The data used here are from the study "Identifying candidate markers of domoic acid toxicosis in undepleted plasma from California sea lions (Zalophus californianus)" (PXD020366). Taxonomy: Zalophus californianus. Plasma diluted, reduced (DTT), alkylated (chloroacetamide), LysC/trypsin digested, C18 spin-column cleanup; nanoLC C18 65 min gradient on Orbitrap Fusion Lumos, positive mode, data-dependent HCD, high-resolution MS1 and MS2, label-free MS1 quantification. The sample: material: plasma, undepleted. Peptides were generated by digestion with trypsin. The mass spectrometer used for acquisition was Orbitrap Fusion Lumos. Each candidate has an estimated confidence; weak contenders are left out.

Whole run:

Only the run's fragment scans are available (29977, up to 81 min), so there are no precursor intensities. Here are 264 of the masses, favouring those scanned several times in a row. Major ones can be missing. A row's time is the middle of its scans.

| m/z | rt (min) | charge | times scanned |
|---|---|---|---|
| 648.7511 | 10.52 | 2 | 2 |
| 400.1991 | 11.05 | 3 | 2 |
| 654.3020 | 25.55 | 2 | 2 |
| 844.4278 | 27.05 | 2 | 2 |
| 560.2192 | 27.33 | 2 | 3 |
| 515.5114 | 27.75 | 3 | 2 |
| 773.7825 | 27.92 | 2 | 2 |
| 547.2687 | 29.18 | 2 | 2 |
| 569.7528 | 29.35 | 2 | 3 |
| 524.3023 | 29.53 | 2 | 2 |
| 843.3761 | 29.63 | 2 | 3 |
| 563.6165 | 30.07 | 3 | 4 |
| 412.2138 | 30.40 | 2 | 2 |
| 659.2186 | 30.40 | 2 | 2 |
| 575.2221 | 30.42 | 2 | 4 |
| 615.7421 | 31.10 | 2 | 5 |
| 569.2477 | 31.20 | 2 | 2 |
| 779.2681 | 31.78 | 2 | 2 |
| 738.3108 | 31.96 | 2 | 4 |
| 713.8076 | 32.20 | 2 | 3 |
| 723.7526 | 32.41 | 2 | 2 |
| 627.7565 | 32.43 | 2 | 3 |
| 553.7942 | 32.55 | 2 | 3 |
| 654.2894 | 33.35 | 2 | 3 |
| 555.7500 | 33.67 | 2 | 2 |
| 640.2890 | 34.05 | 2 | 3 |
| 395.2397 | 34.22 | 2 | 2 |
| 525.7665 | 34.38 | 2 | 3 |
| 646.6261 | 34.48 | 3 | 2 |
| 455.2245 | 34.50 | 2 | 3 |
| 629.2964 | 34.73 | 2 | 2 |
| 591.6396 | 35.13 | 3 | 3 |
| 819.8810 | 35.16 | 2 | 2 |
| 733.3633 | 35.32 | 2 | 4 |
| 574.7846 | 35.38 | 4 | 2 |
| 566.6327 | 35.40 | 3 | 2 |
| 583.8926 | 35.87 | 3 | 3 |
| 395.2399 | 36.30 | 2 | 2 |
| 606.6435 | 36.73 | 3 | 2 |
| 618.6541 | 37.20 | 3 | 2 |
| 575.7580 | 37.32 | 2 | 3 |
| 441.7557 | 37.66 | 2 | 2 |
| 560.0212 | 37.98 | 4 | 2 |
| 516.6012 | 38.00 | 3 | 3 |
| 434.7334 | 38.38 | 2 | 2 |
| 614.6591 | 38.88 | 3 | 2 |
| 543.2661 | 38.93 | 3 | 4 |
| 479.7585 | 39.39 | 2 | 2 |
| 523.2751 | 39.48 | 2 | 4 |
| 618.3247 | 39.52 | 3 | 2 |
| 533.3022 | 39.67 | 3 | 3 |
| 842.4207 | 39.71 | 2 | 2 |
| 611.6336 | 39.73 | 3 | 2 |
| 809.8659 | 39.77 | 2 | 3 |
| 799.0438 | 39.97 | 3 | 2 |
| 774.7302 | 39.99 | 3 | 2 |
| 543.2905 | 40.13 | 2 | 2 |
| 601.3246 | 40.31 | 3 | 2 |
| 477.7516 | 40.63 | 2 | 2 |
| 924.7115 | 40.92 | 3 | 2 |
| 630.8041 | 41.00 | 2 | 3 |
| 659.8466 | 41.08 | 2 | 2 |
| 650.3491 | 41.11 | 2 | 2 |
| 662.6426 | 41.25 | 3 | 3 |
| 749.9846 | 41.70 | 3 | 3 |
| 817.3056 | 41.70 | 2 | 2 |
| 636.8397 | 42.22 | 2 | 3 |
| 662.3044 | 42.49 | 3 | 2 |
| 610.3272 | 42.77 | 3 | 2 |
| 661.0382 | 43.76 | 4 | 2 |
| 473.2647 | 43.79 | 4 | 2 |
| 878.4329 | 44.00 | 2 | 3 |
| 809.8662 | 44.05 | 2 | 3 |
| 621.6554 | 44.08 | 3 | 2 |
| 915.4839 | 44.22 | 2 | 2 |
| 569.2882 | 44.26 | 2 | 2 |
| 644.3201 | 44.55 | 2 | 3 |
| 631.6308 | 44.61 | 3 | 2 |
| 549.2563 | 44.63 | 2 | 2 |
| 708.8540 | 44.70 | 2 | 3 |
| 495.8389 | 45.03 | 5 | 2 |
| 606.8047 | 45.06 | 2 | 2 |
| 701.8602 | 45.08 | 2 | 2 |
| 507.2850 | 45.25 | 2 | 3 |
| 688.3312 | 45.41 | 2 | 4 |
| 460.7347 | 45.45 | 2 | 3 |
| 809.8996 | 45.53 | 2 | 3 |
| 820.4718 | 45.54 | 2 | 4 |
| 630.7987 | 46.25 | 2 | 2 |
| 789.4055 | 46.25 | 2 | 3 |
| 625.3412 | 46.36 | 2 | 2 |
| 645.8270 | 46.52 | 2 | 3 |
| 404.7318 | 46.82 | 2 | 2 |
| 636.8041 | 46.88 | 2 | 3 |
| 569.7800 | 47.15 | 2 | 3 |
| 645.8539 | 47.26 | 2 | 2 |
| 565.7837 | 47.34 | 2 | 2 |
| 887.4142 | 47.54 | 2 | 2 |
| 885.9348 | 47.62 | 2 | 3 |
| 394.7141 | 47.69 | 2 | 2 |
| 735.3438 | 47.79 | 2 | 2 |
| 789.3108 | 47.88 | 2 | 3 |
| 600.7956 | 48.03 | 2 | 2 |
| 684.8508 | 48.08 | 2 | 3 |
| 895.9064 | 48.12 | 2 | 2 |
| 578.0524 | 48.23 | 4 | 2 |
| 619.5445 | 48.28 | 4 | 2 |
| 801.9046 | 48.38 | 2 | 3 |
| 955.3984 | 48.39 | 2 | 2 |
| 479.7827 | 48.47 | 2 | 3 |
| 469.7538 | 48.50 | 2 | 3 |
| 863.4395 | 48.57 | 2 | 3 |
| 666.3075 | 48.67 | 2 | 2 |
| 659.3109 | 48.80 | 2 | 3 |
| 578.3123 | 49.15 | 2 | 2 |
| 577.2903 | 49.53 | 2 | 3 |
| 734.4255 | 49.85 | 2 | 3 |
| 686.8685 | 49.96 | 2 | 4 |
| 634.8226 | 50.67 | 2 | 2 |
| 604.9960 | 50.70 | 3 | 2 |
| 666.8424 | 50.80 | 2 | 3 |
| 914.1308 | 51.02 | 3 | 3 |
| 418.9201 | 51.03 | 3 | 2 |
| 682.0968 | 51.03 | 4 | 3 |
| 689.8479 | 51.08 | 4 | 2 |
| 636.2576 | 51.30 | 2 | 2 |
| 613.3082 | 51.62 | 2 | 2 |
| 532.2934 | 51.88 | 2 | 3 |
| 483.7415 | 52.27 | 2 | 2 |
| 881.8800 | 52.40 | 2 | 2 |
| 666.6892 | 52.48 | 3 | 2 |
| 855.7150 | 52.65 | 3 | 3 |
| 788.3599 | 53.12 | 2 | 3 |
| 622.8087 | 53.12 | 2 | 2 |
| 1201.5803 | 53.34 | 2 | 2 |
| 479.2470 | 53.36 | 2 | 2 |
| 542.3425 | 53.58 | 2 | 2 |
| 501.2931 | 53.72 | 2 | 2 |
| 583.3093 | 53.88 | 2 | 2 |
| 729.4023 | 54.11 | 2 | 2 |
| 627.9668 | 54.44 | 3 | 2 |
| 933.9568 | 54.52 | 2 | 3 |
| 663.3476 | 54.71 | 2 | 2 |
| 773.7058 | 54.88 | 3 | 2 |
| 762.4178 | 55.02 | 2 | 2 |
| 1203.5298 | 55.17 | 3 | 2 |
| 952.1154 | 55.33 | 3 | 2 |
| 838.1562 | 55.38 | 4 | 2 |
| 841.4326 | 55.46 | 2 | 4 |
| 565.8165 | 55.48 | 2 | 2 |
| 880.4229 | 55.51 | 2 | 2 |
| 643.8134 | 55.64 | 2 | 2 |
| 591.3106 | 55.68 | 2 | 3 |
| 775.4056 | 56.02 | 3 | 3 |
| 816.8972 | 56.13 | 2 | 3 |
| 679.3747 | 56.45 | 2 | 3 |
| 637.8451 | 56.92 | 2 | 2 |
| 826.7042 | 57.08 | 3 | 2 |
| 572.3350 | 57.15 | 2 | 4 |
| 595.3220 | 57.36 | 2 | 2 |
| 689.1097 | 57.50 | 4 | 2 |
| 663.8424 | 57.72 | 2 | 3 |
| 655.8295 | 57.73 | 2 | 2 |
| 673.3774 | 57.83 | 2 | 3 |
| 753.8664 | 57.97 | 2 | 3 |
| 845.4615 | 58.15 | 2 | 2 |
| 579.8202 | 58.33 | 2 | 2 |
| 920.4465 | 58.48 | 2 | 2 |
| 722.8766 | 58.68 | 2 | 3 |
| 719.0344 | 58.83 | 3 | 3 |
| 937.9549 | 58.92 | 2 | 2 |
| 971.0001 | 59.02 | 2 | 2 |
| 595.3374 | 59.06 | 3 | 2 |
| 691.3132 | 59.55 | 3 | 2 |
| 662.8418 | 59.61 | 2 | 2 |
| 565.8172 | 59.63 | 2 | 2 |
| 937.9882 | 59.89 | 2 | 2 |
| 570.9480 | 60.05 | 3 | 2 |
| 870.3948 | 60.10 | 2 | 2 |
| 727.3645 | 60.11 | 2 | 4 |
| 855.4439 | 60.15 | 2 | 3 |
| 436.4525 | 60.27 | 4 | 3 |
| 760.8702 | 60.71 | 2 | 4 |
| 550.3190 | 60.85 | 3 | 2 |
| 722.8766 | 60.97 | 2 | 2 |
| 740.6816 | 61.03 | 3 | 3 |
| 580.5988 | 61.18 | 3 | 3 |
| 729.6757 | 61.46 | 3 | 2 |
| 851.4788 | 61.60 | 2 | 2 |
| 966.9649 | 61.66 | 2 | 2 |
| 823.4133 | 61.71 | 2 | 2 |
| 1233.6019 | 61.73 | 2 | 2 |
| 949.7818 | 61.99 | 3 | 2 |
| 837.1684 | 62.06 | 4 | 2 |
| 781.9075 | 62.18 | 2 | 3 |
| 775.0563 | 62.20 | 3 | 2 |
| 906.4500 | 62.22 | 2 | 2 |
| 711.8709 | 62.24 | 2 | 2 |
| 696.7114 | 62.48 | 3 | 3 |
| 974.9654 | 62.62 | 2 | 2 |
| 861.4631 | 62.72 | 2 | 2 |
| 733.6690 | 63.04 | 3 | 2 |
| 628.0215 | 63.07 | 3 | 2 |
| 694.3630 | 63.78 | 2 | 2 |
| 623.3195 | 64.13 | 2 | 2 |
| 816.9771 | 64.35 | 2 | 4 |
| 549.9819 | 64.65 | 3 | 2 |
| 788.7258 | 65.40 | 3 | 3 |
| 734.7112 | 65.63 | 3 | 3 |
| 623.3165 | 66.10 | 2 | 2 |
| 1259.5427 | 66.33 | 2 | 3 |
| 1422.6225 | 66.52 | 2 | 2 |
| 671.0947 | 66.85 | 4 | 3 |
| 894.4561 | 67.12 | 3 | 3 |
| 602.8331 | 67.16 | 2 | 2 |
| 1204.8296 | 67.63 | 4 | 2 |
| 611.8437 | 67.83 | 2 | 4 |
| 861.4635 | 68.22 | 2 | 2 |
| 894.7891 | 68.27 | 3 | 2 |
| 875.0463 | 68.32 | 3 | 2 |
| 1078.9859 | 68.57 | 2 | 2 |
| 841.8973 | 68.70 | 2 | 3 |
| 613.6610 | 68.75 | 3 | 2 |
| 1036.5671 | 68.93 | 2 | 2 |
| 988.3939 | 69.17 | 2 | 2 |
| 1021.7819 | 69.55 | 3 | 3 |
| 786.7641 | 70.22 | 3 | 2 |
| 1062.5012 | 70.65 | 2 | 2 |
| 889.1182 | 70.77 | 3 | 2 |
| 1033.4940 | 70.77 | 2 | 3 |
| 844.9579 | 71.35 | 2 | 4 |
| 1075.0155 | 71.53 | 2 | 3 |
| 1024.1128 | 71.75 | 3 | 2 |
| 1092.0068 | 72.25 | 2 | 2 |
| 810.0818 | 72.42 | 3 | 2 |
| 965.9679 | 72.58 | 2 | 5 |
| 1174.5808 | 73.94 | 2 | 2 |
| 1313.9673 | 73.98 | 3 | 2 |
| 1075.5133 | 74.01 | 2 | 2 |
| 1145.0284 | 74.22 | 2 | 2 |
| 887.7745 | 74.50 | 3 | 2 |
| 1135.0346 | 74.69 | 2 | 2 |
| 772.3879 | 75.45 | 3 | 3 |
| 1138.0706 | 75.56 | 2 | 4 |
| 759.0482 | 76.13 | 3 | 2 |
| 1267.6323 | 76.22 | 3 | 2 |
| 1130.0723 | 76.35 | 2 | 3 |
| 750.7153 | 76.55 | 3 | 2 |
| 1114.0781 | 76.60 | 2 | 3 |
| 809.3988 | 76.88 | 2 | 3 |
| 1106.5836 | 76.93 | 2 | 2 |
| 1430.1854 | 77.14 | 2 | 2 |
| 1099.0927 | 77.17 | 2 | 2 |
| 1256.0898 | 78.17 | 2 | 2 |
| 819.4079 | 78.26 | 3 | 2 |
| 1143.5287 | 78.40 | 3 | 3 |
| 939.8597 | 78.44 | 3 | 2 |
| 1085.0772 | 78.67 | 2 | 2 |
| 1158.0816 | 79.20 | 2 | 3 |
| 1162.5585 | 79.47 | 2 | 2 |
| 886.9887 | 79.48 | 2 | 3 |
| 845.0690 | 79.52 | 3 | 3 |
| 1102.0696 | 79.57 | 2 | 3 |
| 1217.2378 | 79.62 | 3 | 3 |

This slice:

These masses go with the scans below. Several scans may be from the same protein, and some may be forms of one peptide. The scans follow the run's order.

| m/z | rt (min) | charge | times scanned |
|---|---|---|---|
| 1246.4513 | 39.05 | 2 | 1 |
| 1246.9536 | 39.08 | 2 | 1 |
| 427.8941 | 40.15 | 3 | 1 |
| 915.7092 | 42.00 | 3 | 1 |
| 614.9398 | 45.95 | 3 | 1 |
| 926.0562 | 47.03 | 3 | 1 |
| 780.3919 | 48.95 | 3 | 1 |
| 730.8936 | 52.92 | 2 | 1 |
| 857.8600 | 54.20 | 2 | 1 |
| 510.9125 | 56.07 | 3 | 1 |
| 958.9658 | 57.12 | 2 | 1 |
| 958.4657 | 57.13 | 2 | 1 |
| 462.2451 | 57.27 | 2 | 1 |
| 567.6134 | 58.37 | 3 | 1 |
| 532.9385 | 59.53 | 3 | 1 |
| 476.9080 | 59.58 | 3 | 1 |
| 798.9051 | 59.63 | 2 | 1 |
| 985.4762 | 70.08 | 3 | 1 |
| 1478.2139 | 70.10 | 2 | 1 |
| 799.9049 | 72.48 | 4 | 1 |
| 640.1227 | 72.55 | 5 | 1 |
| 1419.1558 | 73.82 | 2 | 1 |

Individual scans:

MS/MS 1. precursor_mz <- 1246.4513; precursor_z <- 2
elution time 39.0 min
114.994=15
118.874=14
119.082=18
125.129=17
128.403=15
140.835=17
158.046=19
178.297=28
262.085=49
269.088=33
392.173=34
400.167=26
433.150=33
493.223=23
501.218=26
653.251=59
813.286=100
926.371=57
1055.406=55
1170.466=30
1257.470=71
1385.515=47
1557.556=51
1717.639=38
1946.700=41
Leading candidate: TC[Carbamidomethyl]NGINDC[Carbamidomethyl]GDQSDELC[Carbamidomethyl]C[Carbamidomethyl]TGC[Carbamidomethyl]R
Confidence in the match: 99%
From: Acrosin (CFI, A0A6J2DFX3)
Annotated peaks: 262.085 is b2 | 392.173 is y3 | 433.150 is b4 | 493.223 is y4 | 653.251 is y5 | 813.286 is y6 | 926.371 is y7 | 1055.406 is y8 | 1257.470 is y10 | 1385.515 is y11 | 1557.556 is y13 | 1946.700 is y16

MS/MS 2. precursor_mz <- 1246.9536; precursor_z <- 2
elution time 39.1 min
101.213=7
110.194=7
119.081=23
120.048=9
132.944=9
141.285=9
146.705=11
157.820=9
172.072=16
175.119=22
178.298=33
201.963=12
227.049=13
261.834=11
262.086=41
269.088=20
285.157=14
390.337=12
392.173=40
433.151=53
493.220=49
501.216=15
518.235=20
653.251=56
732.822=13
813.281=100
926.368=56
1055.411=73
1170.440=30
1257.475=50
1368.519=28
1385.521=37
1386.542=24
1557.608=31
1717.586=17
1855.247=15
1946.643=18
Leading candidate: TC[Carbamidomethyl]NGINDC[Carbamidomethyl]GDQSDELC[Carbamidomethyl]C[Carbamidomethyl]TGC[Carbamidomethyl]R isolated at M+1
Confidence in the match: 98%
From: Acrosin (CFI, A0A6J2DFX3)
Annotated peaks: 172.072 is internal NG | 175.119 is y1 | 262.086 is b2 | 285.157 is internal NGI | 392.173 is y3 | 433.151 is b4 | 493.220 is y4 | 653.251 is y5 | 813.281 is y6 | 926.368 is y7 | 1055.411 is y8 | 1170.440 is y9 | 1257.475 is y10 | 1385.521 is y11

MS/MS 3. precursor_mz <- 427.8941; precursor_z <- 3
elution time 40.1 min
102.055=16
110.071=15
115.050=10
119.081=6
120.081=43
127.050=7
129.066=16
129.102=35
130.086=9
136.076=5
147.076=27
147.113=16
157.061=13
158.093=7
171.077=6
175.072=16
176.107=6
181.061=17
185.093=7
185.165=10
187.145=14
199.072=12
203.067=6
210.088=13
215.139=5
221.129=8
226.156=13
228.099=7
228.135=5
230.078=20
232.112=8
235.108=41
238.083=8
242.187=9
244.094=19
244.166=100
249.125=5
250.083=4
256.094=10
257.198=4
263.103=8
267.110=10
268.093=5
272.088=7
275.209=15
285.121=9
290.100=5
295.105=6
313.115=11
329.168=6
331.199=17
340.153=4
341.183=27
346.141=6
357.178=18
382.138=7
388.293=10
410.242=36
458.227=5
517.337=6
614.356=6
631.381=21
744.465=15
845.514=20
Leading candidate: none found

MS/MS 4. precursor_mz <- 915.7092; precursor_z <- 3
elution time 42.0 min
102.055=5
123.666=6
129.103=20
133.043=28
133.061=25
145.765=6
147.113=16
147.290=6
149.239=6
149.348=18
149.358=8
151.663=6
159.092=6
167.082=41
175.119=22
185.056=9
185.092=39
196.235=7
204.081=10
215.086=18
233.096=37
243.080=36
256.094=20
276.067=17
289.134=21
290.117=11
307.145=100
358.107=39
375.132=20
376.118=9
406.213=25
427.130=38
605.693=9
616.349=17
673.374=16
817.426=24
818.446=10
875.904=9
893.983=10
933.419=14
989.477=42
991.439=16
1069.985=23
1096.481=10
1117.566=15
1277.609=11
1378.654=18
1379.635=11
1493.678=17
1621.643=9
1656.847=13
Leading candidate: EMDC[Carbamidomethyl]AGTDDGSIDTC[Carbamidomethyl]KGDSGGPLVC[Carbamidomethyl]K
Confidence in the match: 99%
From: Acrosin (CFI, A0A6J2DFX3)
Annotated peaks: 102.055 is a1 | 129.103 is y1-H2O | 133.043 is C(cam) immonium | 147.113 is y1 | 233.096 is a2 | 243.080 is b2-H2O | 276.067 is internal DC[Carbamidomethyl] | 289.134 is y2-H2O | 290.117 is y2-NH3 | 307.145 is y2 | 358.107 is b3-H2O | 376.118 is b3 | 406.213 is y3 | 616.349 is y5 | 673.374 is y6 | 817.426 is y8 | 875.904 is y17++ | 933.419 is y18++ | 989.477 is y10 | 1069.985 is y21++ | 1096.481 is y22-H2O++ | 1117.566 is y11 | 1277.609 is y12 | 1378.654 is y13 | 1493.678 is y14

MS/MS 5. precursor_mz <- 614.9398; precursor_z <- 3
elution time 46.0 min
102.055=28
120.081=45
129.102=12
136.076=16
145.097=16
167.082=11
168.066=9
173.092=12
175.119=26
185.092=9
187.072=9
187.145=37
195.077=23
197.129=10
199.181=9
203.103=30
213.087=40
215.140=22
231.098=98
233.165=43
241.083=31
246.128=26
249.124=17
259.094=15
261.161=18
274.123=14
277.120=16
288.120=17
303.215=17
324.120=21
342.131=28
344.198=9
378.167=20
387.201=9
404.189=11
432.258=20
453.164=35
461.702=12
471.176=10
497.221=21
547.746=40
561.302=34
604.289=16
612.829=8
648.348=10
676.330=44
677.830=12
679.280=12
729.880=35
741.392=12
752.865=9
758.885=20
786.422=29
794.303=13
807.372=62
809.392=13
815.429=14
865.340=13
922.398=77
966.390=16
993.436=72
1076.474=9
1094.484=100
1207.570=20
Leading candidate: EETEFLTADMDEERK
Confidence in the match: 99%
From: Acrosin (CFI, A0A6J2DFX3)
Annotated peaks: 102.055 is a1 | 120.081 is F immonium | 129.102 is y1-H2O | 145.097 is internal TA-CO | 173.092 is internal TA | 187.072 is internal AD | 187.145 is internal LT-CO | 197.129 is internal LT-H2O | 215.140 is internal LT | 231.098 is a2 | 233.165 is internal FL-CO | 241.083 is b2-H2O | 249.124 is internal EF-CO | 259.094 is b2 | 261.161 is internal FL | 277.120 is internal EF | 288.120 is internal TAD | 303.215 is y2 | 342.131 is b3-H2O | 378.167 is internal TEF | 404.189 is y6++ | 432.258 is y3 | 461.702 is y7++ | 471.176 is b4-H2O | 497.221 is y8++ | 547.746 is y9++ | 561.302 is y4 | 604.289 is y10++ | 676.330 is y5 | 807.372 is y6 | 922.398 is y7 | 993.436 is y8 | 1076.474 is y9-H2O | 1094.484 is y9 | 1207.570 is y10

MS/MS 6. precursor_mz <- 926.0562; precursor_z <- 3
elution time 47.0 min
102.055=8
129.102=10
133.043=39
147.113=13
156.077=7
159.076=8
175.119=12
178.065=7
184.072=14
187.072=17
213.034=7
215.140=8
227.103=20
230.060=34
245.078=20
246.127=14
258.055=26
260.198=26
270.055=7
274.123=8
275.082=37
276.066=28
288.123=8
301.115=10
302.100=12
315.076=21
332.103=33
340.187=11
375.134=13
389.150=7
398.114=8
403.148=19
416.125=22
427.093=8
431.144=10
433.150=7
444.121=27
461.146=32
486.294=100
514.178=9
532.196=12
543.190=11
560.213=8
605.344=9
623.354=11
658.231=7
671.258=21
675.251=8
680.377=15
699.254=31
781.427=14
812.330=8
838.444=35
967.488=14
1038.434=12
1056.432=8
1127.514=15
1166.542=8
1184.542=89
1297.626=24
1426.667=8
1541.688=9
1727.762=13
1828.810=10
Leading candidate: C[Carbamidomethyl]NGEVDC[Carbamidomethyl]ITGEDEIGC[Carbamidomethyl]EGTGHPEIK
Confidence in the match: 99%
From: Acrosin (CFI, A0A6J2DFX3)
Annotated peaks: 102.055 is E immonium | 129.102 is y1-H2O | 133.043 is a1 | 147.113 is y1 | 159.076 is internal TG | 187.072 is internal GE | 215.140 is internal IT | 227.103 is internal PE | 245.078 is internal ED | 246.127 is internal C[Carbamidomethyl]I-CO | 258.055 is b2-NH3 | 260.198 is y2 | 274.123 is internal C[Carbamidomethyl]I | 275.082 is b2 | 276.066 is internal DC[Carbamidomethyl] | 301.115 is internal NGE | 302.100 is internal GED | 315.076 is b3-NH3 | 332.103 is b3 | 340.187 is internal PEI | 375.134 is internal VDC[Carbamidomethyl] | 389.150 is internal DC[Carbamidomethyl]I | 403.148 is internal TGED | 431.144 is internal GEDE | 433.150 is a4 | 444.121 is b4-NH3 | 461.146 is b4 | 486.294 is y4 | 543.190 is b5-NH3 | 560.213 is b5 | 605.344 is y5-H2O | 623.354 is y5 | 680.377 is y6 | 781.427 is y7 | 838.444 is y8 | 967.488 is y9 | 1127.514 is y10 | 1184.542 is y11 | 1297.626 is y12 | 1426.667 is y13 | 1541.688 is y14 | 1727.762 is y16 | 1828.810 is y17

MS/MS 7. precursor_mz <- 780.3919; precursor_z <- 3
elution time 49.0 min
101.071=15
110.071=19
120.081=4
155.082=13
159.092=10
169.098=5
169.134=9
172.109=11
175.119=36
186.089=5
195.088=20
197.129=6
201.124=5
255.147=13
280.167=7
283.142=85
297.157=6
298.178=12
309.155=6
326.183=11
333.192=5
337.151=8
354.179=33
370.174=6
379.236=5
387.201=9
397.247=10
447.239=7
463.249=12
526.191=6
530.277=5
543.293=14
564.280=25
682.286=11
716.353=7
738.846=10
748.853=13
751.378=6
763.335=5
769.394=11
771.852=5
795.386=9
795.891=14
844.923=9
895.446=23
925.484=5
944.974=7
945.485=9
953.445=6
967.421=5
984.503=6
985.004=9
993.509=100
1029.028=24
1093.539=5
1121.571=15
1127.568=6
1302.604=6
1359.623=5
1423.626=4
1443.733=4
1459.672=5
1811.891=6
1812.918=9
Leading candidate: unknown

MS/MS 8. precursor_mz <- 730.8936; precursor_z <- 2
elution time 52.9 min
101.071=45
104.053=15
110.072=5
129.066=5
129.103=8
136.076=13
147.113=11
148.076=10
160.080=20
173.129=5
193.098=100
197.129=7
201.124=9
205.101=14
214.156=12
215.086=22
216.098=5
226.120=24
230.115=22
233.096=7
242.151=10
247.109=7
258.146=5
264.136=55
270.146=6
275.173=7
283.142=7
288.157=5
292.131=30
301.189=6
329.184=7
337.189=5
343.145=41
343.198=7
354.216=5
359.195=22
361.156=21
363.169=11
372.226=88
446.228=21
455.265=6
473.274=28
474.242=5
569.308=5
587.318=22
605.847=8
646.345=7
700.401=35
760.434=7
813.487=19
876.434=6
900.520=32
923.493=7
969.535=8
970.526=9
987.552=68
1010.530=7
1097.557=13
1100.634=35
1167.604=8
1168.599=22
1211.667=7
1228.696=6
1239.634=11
Leading candidate: MTQLSSILNTPQK
Confidence in the match: 99%
From: Acrosin (CFI, A0A6J2DFX3)
Annotated peaks: 101.071 is Q immonium | 104.053 is M immonium | 129.103 is y1-H2O | 147.113 is y1 | 173.129 is internal LS-CO | 201.124 is internal LS | 205.101 is a2 | 214.156 is internal QL-CO | 215.086 is b2-H2O | 216.098 is internal NT | 226.120 is internal PQ | 230.115 is internal TQ | 233.096 is b2 | 242.151 is internal QL | 258.146 is y2-NH3 | 270.146 is internal LSS-H2O | 275.173 is y2 | 288.157 is internal LSS | 329.184 is internal QLS | 343.145 is b3-H2O | 343.198 is internal TQL | 354.216 is y3-H2O | 361.156 is b3 | 372.226 is y3 | 455.265 is y4-H2O | 473.274 is y4 | 474.242 is b4 | 569.308 is y5-H2O | 587.318 is y5 | 605.847 is y11-H2O++ | 700.401 is y6 | 813.487 is y7 | 900.520 is y8 | 969.535 is y9-H2O | 970.526 is y9-NH3 | 987.552 is y9 | 1100.634 is y10 | 1168.599 is b11-H2O | 1211.667 is y11-NH3 | 1228.696 is y11

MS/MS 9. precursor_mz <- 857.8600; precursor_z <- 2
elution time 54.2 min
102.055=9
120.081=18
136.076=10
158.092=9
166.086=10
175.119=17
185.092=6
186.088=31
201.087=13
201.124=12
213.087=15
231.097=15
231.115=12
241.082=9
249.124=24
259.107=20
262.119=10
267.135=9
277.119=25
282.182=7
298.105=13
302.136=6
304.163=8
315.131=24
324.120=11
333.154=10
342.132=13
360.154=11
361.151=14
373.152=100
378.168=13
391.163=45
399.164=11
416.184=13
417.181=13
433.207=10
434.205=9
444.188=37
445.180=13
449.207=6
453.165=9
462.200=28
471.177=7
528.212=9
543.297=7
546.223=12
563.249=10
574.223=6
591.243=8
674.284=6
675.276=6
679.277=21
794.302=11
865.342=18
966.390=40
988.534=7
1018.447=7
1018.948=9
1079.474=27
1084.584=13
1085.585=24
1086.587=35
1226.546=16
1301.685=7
Against scan 5, this peptide measures about 128.09 Da lighter. Shifted by that mass: scan 5's y2 to 175.119 (y1 here), y3 to 304.163 (y2 here), y4 to 433.207 (y3 here), y6 to 679.277 (y5 here), y7 to 794.302 (y6 here).
Leading candidate: EETEFLTADMDEER
Confidence in the match: 99%
From: Acrosin (CFI, A0A6J2DFX3)
Annotated peaks: 102.055 is a1 | 120.081 is F immonium | 158.092 is y1-NH3 | 175.119 is y1 | 231.097 is a2 | 241.082 is b2-H2O | 304.163 is y2 | 342.132 is b3-H2O | 378.168 is internal TEF | 416.184 is y3-NH3 | 433.207 is y3 | 471.177 is b4-H2O | 679.277 is y5 | 794.302 is y6 | 865.342 is y7 | 966.390 is y8 | 1018.447 is b9-H2O | 1079.474 is y9 | 1226.546 is y10

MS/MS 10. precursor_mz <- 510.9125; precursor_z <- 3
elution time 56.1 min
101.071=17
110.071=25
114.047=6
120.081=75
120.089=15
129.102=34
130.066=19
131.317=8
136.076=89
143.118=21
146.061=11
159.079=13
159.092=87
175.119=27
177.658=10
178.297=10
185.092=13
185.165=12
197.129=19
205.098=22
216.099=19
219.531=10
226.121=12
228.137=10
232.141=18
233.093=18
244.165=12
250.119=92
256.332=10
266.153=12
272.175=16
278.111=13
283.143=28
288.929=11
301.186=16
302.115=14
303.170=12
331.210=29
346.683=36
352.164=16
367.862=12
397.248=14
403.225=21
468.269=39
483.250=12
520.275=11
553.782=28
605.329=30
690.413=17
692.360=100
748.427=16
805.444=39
Leading candidate: NYFDWISHHVGR
Confidence in the match: 99%
From: Acrosin (CFI, A0A6J2DFX3)
Annotated peaks: 110.071 is H immonium | 120.081 is F immonium | 136.076 is Y immonium | 159.092 is W immonium | 175.119 is y1 | 232.141 is y2 | 250.119 is a2 | 278.111 is b2 | 302.115 is internal DW | 303.170 is y5++ | 331.210 is y3 | 346.683 is y6++ | 403.225 is y7++ | 468.269 is y4 | 553.782 is y9++ | 605.329 is y5 | 692.360 is y6 | 805.444 is y7

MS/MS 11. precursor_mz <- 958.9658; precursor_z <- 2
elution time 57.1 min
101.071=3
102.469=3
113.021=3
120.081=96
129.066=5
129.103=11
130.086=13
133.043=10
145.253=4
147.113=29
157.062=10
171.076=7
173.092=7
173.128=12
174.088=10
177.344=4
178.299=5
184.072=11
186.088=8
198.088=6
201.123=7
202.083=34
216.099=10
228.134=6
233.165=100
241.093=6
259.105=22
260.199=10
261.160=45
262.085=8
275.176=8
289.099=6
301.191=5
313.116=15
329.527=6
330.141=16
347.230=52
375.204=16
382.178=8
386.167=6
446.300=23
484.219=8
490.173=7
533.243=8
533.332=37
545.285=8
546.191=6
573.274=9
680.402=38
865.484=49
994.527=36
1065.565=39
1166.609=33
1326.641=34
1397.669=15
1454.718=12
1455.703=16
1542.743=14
Leading candidate: FLNSGAC[Carbamidomethyl]TAEGQFSVSIK isolated at M+1
Confidence in the match: 99%
From: Acrosin (CFI, A0A6J2DFX3)
Annotated peaks: 101.071 is Q immonium | 120.081 is F immonium | 129.066 is internal GA | 129.103 is y1-H2O | 130.086 is y1-NH3 | 133.043 is C(cam) immonium | 147.113 is y1 | 173.092 is internal TA | 173.128 is internal SI-CO | 174.088 is internal NS-CO | 184.072 is internal NS-H2O | 186.088 is internal GQ | 198.088 is internal SGA-H2O | 201.123 is internal SI | 202.083 is internal NS | 216.099 is internal SGA | 228.134 is internal LN | 233.165 is a2 | 241.093 is internal NSG-H2O | 259.105 is internal NSG | 260.199 is y2 | 261.160 is b2 | 262.085 is internal C[Carbamidomethyl]T | 289.099 is internal GAC[Carbamidomethyl] | 330.141 is internal NSGA | 347.230 is y3 | 375.204 is b3 | 386.167 is internal AEGQ | 446.300 is y4 | 533.332 is y5 | 573.274 is b6-NH3 | 680.402 is y6 | 865.484 is y8 | 994.527 is y9 | 1065.565 is y10 | 1166.609 is y11 | 1326.641 is y12 | 1397.669 is y13 | 1454.718 is y14

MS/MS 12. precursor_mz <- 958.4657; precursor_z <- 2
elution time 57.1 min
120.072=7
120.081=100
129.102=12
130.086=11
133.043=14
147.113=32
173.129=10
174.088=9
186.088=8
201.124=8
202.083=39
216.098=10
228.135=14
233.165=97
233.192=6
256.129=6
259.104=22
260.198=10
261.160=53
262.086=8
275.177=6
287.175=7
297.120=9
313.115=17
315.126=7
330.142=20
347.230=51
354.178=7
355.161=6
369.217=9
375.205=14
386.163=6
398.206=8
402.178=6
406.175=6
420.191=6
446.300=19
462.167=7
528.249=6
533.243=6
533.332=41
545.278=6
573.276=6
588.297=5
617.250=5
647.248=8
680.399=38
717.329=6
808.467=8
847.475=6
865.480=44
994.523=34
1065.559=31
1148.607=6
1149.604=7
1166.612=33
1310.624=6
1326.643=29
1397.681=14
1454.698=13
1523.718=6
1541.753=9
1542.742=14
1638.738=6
Leading candidate: FLNSGAC[Carbamidomethyl]TAEGQFSVSIK
Confidence in the match: 99%
From: Acrosin (CFI, A0A6J2DFX3)
Annotated peaks: 120.081 is F immonium | 129.102 is y1-H2O | 130.086 is y1-NH3 | 133.043 is C(cam) immonium | 147.113 is y1 | 173.129 is internal SI-CO | 174.088 is internal NS-CO | 186.088 is internal GQ | 201.124 is internal SI | 202.083 is internal NS | 216.098 is internal SGA | 228.135 is internal LN | 233.165 is a2 | 259.104 is internal NSG | 260.198 is y2 | 261.160 is b2 | 262.086 is internal C[Carbamidomethyl]T | 330.142 is internal NSGA | 347.230 is y3 | 375.205 is b3 | 420.191 is internal GQFS | 446.300 is y4 | 462.167 is internal C[Carbamidomethyl]TAE | 533.332 is y5 | 573.276 is b6-NH3 | 680.399 is y6 | 808.467 is y7 | 847.475 is y8-H2O | 865.480 is y8 | 994.523 is y9 | 1065.559 is y10 | 1148.607 is y11-H2O | 1149.604 is y11-H2O M+1 | 1166.612 is y11 | 1326.643 is y12 | 1397.681 is y13 | 1454.698 is y14 | 1523.718 is y15-H2O | 1638.738 is b16-H2O

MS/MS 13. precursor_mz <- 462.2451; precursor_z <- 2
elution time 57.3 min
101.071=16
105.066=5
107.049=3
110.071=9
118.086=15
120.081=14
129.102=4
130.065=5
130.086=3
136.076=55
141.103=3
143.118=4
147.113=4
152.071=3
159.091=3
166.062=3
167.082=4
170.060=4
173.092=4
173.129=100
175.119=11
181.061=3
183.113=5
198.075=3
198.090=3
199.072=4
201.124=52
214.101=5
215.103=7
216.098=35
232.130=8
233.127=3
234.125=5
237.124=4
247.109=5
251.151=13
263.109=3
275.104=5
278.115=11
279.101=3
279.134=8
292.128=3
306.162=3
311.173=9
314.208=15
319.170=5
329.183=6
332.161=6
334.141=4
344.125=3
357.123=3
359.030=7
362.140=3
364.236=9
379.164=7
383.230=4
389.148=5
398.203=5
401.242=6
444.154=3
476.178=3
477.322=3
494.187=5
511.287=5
Leading candidate: SLISQYNV
Confidence in the match: 95%
From: Acrosin (CFI, A0A6J2DFX3)
Annotated peaks: 101.071 is Q immonium | 118.086 is y1 | 136.076 is Y immonium | 173.129 is a2 | 183.113 is b2-H2O | 198.090 is internal SQ-H2O | 201.124 is b2 | 215.103 is y2-NH3 | 216.098 is internal SQ | 232.130 is y2 | 278.115 is internal YN | 292.128 is internal QY | 311.173 is internal ISQ-H2O | 314.208 is b3 | 329.183 is internal ISQ | 379.164 is internal SQY | 383.230 is b4-H2O | 401.242 is b4 | 511.287 is b5-H2O

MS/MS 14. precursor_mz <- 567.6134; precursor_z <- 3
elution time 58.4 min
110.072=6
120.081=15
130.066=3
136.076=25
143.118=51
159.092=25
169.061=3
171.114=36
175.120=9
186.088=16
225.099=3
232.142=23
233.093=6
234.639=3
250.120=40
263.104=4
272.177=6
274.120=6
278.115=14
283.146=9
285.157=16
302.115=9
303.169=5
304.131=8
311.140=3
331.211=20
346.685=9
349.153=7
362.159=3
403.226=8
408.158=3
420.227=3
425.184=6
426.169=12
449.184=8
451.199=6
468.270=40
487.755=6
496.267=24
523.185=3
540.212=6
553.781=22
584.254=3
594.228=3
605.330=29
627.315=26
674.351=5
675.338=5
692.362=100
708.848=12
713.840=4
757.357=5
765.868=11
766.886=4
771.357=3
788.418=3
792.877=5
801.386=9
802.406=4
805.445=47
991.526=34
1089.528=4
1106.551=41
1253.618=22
Against scan 10, this peptide measures about 170.10 Da heavier. The peaks in common include scan 10's y4, y5, y5++, y6, y6++, y7, y7++ and y9++.
Leading candidate: VANYFDWISHHVGR
Confidence in the match: 99%
From: Acrosin (CFI, A0A6J2DFX3)
Annotated peaks: 110.072 is H immonium | 120.081 is F immonium | 136.076 is Y immonium | 143.118 is a2 | 159.092 is W immonium | 171.114 is b2 | 175.120 is y1 | 186.088 is internal AN | 225.099 is internal SH | 232.142 is y2 | 234.639 is y4++ | 250.120 is internal NY-CO | 263.104 is internal FD | 274.120 is internal DW-CO | 278.115 is internal NY | 283.146 is internal YF-CO | 285.157 is b3 | 302.115 is internal DW | 303.169 is y5++ | 311.140 is internal YF | 331.211 is y3 | 346.685 is y6++ | 349.153 is internal ANY | 362.159 is internal SHH | 403.226 is y7++ | 425.184 is internal NYF | 426.169 is internal YFD | 449.184 is internal FDW | 468.270 is y4 | 487.755 is y8-NH3++ | 496.267 is y8++ | 540.212 is internal NYFD | 553.781 is y9++ | 605.330 is y5 | 627.315 is y10++ | 674.351 is y6-H2O | 675.338 is y6-NH3 | 692.362 is y6 | 708.848 is y11++ | 757.357 is y12-NH3++ | 765.868 is y12++ | 788.418 is y7-NH3 | 792.877 is y13-NH3++ | 801.386 is y13++ | 805.445 is y7 | 991.526 is y8 | 1089.528 is y9-NH3 | 1106.551 is y9 | 1253.618 is y10

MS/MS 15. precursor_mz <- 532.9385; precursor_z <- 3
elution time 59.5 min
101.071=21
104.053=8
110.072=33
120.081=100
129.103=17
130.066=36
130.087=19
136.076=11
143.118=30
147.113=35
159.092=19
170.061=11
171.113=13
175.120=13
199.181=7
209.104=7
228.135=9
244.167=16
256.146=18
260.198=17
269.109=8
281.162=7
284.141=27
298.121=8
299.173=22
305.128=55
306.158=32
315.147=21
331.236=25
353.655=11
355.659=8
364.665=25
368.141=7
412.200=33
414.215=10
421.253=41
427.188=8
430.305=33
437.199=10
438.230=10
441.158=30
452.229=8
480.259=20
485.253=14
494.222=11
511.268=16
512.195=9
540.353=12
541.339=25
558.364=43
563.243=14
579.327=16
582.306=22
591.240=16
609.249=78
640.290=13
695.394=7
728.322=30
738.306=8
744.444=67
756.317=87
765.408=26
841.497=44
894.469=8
Leading candidate: PAHMGDFPWQVAIK
Confidence in the match: 99%
From: Acrosin (CFI, A0A6J2DFX3)
Annotated peaks: 101.071 is Q immonium | 104.053 is M immonium | 110.072 is H immonium | 120.081 is F immonium | 129.103 is y1-H2O | 130.087 is y1-NH3 | 143.118 is internal VA-CO | 147.113 is y1 | 159.092 is W immonium | 171.113 is internal VA | 209.104 is internal AH | 228.135 is internal QV | 256.146 is internal PW-CO | 260.198 is y2 | 269.109 is internal HM | 284.141 is internal PW | 299.173 is internal QVA | 305.128 is b6++ | 306.158 is b3 | 315.147 is internal WQ | 331.236 is y3 | 412.200 is internal PWQ | 414.215 is internal WQV | 421.253 is y7++ | 427.188 is b8++ | 430.305 is y4 | 437.199 is b4 | 441.158 is internal HMGD | 485.253 is internal WQVA | 494.222 is b5 | 511.268 is internal PWQV | 541.339 is y5-NH3 | 558.364 is y5 | 582.306 is internal PWQVA | 591.240 is b6-H2O | 609.249 is b6 | 695.394 is internal PWQVAI | 728.322 is a7 | 738.306 is b7-H2O | 744.444 is y6 | 756.317 is b7 | 841.497 is y7

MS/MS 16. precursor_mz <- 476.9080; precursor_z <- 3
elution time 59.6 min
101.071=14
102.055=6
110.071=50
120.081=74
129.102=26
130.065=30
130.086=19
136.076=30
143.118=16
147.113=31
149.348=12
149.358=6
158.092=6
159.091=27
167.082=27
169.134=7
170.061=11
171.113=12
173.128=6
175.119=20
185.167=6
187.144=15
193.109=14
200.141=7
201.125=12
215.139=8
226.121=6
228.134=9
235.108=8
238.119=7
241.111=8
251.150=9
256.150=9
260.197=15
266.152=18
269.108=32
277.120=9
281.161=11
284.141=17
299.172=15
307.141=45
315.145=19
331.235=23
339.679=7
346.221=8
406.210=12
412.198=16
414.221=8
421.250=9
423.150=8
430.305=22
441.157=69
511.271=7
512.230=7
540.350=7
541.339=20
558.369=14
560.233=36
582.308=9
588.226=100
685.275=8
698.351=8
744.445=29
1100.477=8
Against scan 15, this peptide measures about 168.09 Da lighter. The peaks in common include scan 15's y1, y2, y3, y4, y5, y6 and y7++. Shifted by that mass: scan 15's b4 to 269.108 (b2 here), b6 to 441.157 (b4 here), b7 to 588.226 (b5 here).
Leading candidate: HMGDFPWQVAIK
Confidence in the match: 99%
From: Acrosin (CFI, A0A6J2DFX3)
Annotated peaks: 101.071 is Q immonium | 110.071 is H immonium | 120.081 is F immonium | 129.102 is y1-H2O | 130.086 is y1-NH3 | 143.118 is internal VA-CO | 147.113 is y1 | 159.091 is W immonium | 171.113 is internal VA | 200.141 is internal QV-CO | 228.134 is internal QV | 241.111 is a2 | 260.197 is y2 | 269.108 is b2 | 284.141 is internal PW | 299.172 is internal QVA | 315.145 is internal WQ | 331.235 is y3 | 412.198 is internal PWQ | 421.250 is y7++ | 423.150 is b4-H2O | 430.305 is y4 | 441.157 is b4 | 511.271 is internal PWQV | 541.339 is y5-NH3 | 558.369 is y5 | 560.233 is a5 | 582.308 is internal PWQVA | 588.226 is b5 | 685.275 is b6 | 744.445 is y6

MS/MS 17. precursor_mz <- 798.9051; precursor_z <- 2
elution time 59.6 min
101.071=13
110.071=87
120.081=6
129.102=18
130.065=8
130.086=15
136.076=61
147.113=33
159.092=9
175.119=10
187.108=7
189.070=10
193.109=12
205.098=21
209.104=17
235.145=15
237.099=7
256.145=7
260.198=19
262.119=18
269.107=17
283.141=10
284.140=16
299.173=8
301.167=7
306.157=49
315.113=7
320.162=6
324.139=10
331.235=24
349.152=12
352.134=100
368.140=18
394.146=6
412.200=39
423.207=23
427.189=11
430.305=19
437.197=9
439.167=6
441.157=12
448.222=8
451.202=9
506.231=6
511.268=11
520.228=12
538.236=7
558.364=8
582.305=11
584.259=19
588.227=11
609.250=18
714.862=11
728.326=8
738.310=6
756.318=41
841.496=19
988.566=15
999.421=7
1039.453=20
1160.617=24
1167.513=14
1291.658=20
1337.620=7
The same neutral mass as scan 15, in a different charge state and at about the same time. The peaks in common include scan 15's b7, b8++, y1, y2, y3, y4, y5 and y7.
Leading candidate: PAHMGDFPWQVAIK
Confidence in the match: 99%
From: Acrosin (CFI, A0A6J2DFX3)
Annotated peaks: 101.071 is Q immonium | 110.071 is H immonium | 120.081 is F immonium | 129.102 is y1-H2O | 130.086 is y1-NH3 | 147.113 is y1 | 159.092 is W immonium | 189.070 is internal MG | 209.104 is internal AH | 256.145 is internal PW-CO | 260.198 is y2 | 269.107 is internal HM | 284.140 is internal PW | 299.173 is internal QVA | 306.157 is b3 | 331.235 is y3 | 412.200 is internal PWQ | 427.189 is b8++ | 430.305 is y4 | 437.197 is b4 | 441.157 is internal HMGD | 511.268 is internal PWQV | 520.228 is b9++ | 558.364 is y5 | 582.305 is internal PWQVA | 584.259 is b10++ | 609.250 is b6 | 714.862 is y12++ | 728.326 is a7 | 738.310 is b7-H2O | 756.318 is b7 | 841.496 is y7 | 988.566 is y8 | 1039.453 is b9 | 1160.617 is y10 | 1167.513 is b10 | 1291.658 is y11 | 1337.620 is b12

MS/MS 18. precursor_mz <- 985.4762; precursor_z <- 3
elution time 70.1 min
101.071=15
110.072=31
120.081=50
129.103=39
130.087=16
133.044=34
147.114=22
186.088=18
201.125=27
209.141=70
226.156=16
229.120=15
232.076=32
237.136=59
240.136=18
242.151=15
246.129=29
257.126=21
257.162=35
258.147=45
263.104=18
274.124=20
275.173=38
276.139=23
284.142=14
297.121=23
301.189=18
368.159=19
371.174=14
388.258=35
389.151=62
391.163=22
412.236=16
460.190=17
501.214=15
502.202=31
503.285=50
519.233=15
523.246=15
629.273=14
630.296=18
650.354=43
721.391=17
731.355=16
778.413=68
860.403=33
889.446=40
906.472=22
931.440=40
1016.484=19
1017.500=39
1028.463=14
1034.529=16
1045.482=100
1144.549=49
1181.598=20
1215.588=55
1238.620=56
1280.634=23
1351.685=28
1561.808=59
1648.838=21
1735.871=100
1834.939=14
Leading candidate: KPWSMTEANVAC[Carbamidomethyl]LDLGFQQGAFDIQK
Confidence in the match: 99%
From: Acrosin (CFI, A0A6J2DFX3)
Annotated peaks: 101.071 is Q immonium | 120.081 is F immonium | 129.103 is y1-H2O | 130.087 is y1-NH3 | 133.044 is C(cam) immonium | 147.114 is y1 | 186.088 is internal AN | 201.125 is internal LD-CO | 226.156 is b2 | 229.120 is internal LD | 232.076 is internal AC[Carbamidomethyl] | 242.151 is internal IQ | 246.129 is internal C[Carbamidomethyl]L-CO | 257.126 is internal QQ | 257.162 is y2-H2O | 258.147 is y2-NH3 | 263.104 is internal FD | 274.124 is internal C[Carbamidomethyl]L | 275.173 is y2 | 284.142 is internal PW | 371.174 is internal PWS | 388.258 is y3 | 389.151 is internal C[Carbamidomethyl]LD | 391.163 is internal GAFD | 412.236 is b3 | 460.190 is internal AC[Carbamidomethyl]LD | 503.285 is y4 | 523.246 is b9++ | 650.354 is y5 | 721.391 is y6 | 731.355 is b6 | 778.413 is y7 | 860.403 is b7 | 889.446 is y8-NH3 | 906.472 is y8 | 931.440 is b8 | 1016.484 is b18-NH3++ | 1017.500 is y9-NH3 | 1028.463 is b9-NH3 | 1034.529 is y9 | 1045.482 is b9 | 1144.549 is b10 | 1181.598 is y10 | 1215.588 is b11 | 1238.620 is y11 | 1561.808 is y14-H2O

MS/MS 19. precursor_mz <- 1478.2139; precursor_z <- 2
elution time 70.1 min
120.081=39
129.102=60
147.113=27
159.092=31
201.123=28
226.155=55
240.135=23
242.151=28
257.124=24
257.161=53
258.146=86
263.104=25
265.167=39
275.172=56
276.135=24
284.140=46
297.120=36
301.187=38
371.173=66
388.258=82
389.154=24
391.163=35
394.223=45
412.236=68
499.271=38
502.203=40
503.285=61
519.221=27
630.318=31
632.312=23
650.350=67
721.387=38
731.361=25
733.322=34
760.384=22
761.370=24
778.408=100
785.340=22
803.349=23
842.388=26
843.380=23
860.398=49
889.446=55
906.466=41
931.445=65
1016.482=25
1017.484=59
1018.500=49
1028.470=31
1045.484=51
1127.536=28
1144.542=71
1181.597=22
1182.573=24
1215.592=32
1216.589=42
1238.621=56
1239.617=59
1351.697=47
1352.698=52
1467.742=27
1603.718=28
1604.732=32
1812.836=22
Leading candidate: KPWSMTEANVAC[Carbamidomethyl]LDLGFQQGAFDIQK isolated at M+1
Confidence in the match: 99%
From: Acrosin (CFI, A0A6J2DFX3)
Annotated peaks: 120.081 is F immonium | 129.102 is y1-H2O | 147.113 is y1 | 159.092 is W immonium | 226.155 is b2 | 242.151 is internal IQ | 257.124 is internal QQ | 257.161 is y2-H2O | 258.146 is y2-NH3 | 263.104 is internal FD | 275.172 is y2 | 276.135 is internal FQ | 284.140 is internal PW | 371.173 is internal PWS | 388.258 is y3 | 391.163 is internal GAFD | 394.223 is b3-H2O | 412.236 is b3 | 499.271 is b4 | 503.285 is y4 | 630.318 is b5 | 650.350 is y5 | 721.387 is y6 | 731.361 is b6 | 760.384 is y7-H2O | 761.370 is y7-NH3 | 778.408 is y7 | 842.388 is b7-H2O | 843.380 is b7-NH3 | 860.398 is b7 | 889.446 is y8-NH3 | 906.466 is y8 | 931.445 is b8 | 1016.482 is b18-NH3++ | 1017.484 is y9-NH3 | 1028.470 is b9-NH3 | 1045.484 is b9 | 1127.536 is b10-NH3 | 1144.542 is b10 | 1181.597 is y10 | 1215.592 is b11 | 1216.589 is b11 M+1 | 1238.621 is y11 | 1239.617 is y11 M+1 | 1351.697 is y12 | 1352.698 is y12 M+1 | 1603.718 is b14 | 1604.732 is b14 M+1

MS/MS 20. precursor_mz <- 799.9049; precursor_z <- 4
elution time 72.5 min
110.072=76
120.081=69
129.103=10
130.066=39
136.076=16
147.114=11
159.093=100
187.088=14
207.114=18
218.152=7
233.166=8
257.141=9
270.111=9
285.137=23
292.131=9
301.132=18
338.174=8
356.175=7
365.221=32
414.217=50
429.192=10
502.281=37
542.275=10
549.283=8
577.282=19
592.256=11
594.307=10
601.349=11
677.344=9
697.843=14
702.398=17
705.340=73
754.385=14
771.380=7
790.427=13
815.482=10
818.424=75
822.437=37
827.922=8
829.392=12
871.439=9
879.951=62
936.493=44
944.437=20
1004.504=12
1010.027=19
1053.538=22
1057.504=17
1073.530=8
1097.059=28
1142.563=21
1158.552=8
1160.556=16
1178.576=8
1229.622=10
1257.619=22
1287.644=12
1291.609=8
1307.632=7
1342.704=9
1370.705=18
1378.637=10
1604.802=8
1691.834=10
Leading candidate: IYHYQIWSSFLDSLRPEMDITVHFAK
Confidence in the match: 99%
From: Acrosin (CFI, A0A6J2DFX3)
Annotated peaks: 110.072 is H immonium | 120.081 is F immonium | 129.103 is y1-H2O | 136.076 is Y immonium | 147.114 is y1 | 159.093 is W immonium | 218.152 is y2 | 257.141 is internal HF-CO | 285.137 is internal HF | 292.131 is internal YQ | 301.132 is internal YH | 356.175 is internal HFA | 365.221 is y3 | 414.217 is b3 | 429.192 is internal HYQ | 502.281 is y4 | 542.275 is internal HYQI | 549.283 is a4 | 577.282 is b4 | 592.256 is internal YHYQ | 601.349 is y5 | 677.344 is a5 | 702.398 is y6 | 705.340 is b5 | 790.427 is a6 | 815.482 is y7 | 818.424 is b6 | 822.437 is y14++ | 871.439 is y15-NH3++ | 879.951 is y15++ | 936.493 is y16++ | 1004.504 is b7 | 1010.027 is y17++ | 1053.538 is y18++ | 1073.530 is b8-H2O | 1097.059 is y19++ | 1160.556 is b9-H2O | 1178.576 is b9 | 1287.644 is y11 | 1307.632 is b10-H2O

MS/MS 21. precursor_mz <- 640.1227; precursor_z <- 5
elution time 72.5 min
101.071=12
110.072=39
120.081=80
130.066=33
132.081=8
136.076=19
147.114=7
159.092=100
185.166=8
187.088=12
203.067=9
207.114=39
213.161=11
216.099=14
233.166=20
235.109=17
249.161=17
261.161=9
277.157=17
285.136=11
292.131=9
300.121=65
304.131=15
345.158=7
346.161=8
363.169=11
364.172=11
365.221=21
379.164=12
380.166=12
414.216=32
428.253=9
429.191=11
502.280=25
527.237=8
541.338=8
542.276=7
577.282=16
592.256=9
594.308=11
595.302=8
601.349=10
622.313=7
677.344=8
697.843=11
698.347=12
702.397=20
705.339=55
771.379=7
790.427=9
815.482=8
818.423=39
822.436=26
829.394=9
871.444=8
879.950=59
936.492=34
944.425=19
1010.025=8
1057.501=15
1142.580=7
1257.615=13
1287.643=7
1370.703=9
The same neutral mass as scan 20, in a different charge state and at about the same time. Shared peaks include that scan's y5, y6, y7, y11, y14++, y15++, y16++ and y17++.
Leading candidate: IYHYQIWSSFLDSLRPEMDITVHFAK
Confidence in the match: 99%
From: Acrosin (CFI, A0A6J2DFX3)
Annotated peaks: 101.071 is Q immonium | 110.072 is H immonium | 120.081 is F immonium | 136.076 is Y immonium | 147.114 is y1 | 159.092 is W immonium | 203.067 is internal DS | 207.114 is internal SF-CO | 233.166 is internal FL-CO | 235.109 is internal SF | 249.161 is a2 | 261.161 is internal FL | 277.157 is b2 | 285.136 is internal HF | 292.131 is internal YQ | 365.221 is y3 | 414.216 is b3 | 429.191 is internal HYQ | 502.280 is y4 | 542.276 is internal HYQI | 577.282 is b4 | 592.256 is internal YHYQ | 601.349 is y5 | 677.344 is a5 | 702.397 is y6 | 705.339 is b5 | 790.427 is a6 | 815.482 is y7 | 818.423 is b6 | 822.436 is y14++ | 871.444 is y15-NH3++ | 879.950 is y15++ | 936.492 is y16++ | 1010.025 is y17++ | 1287.643 is y11

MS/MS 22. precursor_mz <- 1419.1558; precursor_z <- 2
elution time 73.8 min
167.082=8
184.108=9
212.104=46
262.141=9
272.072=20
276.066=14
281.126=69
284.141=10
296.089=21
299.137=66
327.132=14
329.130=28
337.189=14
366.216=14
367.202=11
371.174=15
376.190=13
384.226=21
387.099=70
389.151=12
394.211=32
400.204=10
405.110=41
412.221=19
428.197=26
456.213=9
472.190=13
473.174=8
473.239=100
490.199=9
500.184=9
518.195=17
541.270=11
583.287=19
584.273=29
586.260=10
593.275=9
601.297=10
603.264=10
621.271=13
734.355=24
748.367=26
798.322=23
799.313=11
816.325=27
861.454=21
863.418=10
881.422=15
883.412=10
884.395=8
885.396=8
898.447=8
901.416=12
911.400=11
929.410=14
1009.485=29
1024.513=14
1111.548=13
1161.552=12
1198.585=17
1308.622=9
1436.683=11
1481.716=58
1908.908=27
Leading candidate: EC[Carbamidomethyl]DLPNSIPAC[Carbamidomethyl]VPWSSYLFQPNDK
Confidence in the match: 99%
From: Acrosin (CFI, A0A6J2DFX3)
Annotated peaks: 184.108 is internal PN-CO | 212.104 is internal PN | 262.141 is y2 | 272.072 is b2-H2O | 276.066 is internal C[Carbamidomethyl]D | 281.126 is internal PNS-H2O | 284.141 is internal PW | 299.137 is internal PNS | 327.132 is internal PND | 329.130 is internal PAC[Carbamidomethyl] | 371.174 is internal PWS | 387.099 is b3-H2O | 389.151 is internal C[Carbamidomethyl]DL | 405.110 is b3 | 412.221 is internal LPNS | 428.197 is internal PAC[Carbamidomethyl]V | 456.213 is y4-NH3 | 473.239 is y4 | 490.199 is a4 | 500.184 is b4-H2O | 518.195 is b4 | 583.287 is y5-H2O | 584.273 is y5-NH3 | 601.297 is y5 | 621.271 is internal PWSSY | 734.355 is internal PWSSYL | 748.367 is y6 | 816.325 is b7 | 861.454 is y7 | 901.416 is a8 | 911.400 is b8-H2O | 929.410 is b8 | 1024.513 is y8 | 1111.548 is y9 | 1198.585 is y10 | 1481.716 is y12 | 1908.908 is y16

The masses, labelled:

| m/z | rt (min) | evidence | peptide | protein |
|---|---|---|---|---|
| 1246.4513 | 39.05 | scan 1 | TC[Carbamidomethyl]NGINDC[Carbamidomethyl]GDQSDELC[Carbamidomethyl]C[Carbamidomethyl]TGC[Carbamidomethyl]R | CFI |
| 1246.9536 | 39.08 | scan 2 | TC[Carbamidomethyl]NGINDC[Carbamidomethyl]GDQSDELC[Carbamidomethyl]C[Carbamidomethyl]TGC[Carbamidomethyl]R isolated at M+1 | CFI |
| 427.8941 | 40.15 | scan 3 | unassigned | - |
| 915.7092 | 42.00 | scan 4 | EMDC[Carbamidomethyl]AGTDDGSIDTC[Carbamidomethyl]KGDSGGPLVC[Carbamidomethyl]K | CFI |
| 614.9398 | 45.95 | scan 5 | EETEFLTADMDEERK | CFI |
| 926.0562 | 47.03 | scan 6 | C[Carbamidomethyl]NGEVDC[Carbamidomethyl]ITGEDEIGC[Carbamidomethyl]EGTGHPEIK | CFI |
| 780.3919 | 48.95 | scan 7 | unassigned | - |
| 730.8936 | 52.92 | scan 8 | MTQLSSILNTPQK | CFI |
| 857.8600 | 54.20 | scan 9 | EETEFLTADMDEER | CFI |
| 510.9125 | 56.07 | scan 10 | NYFDWISHHVGR | CFI |
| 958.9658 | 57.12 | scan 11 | FLNSGAC[Carbamidomethyl]TAEGQFSVSIK isolated at M+1 | CFI |
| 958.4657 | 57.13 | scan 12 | FLNSGAC[Carbamidomethyl]TAEGQFSVSIK | CFI |
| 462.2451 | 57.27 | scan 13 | SLISQYNV | CFI |
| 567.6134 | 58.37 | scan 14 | VANYFDWISHHVGR | CFI |
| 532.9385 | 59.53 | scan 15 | PAHMGDFPWQVAIK | CFI |
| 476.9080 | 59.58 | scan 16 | HMGDFPWQVAIK | CFI |
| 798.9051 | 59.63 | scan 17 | PAHMGDFPWQVAIK | CFI |
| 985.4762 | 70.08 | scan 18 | KPWSMTEANVAC[Carbamidomethyl]LDLGFQQGAFDIQK | CFI |
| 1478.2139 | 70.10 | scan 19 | KPWSMTEANVAC[Carbamidomethyl]LDLGFQQGAFDIQK isolated at M+1 | CFI |
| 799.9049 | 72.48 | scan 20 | IYHYQIWSSFLDSLRPEMDITVHFAK | CFI |
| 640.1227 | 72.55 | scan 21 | IYHYQIWSSFLDSLRPEMDITVHFAK | CFI |
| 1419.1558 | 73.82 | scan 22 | EC[Carbamidomethyl]DLPNSIPAC[Carbamidomethyl]VPWSSYLFQPNDK | CFI |

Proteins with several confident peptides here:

- Scans 1, 2, 4, 5, 6, 8, 9, 10, 11, 12, 13, 14, 15, 16, 17, 18, 19, 20, 21 and 22: 15 peptides of Acrosin (CFI, A0A6J2DFX3). These scans cover residues 58-70, 144-161, 187-212, 286-306, 324-348, 355-369, 398-411, 440-465, 495-518, 559-584 and 614-635 of its 635 residues.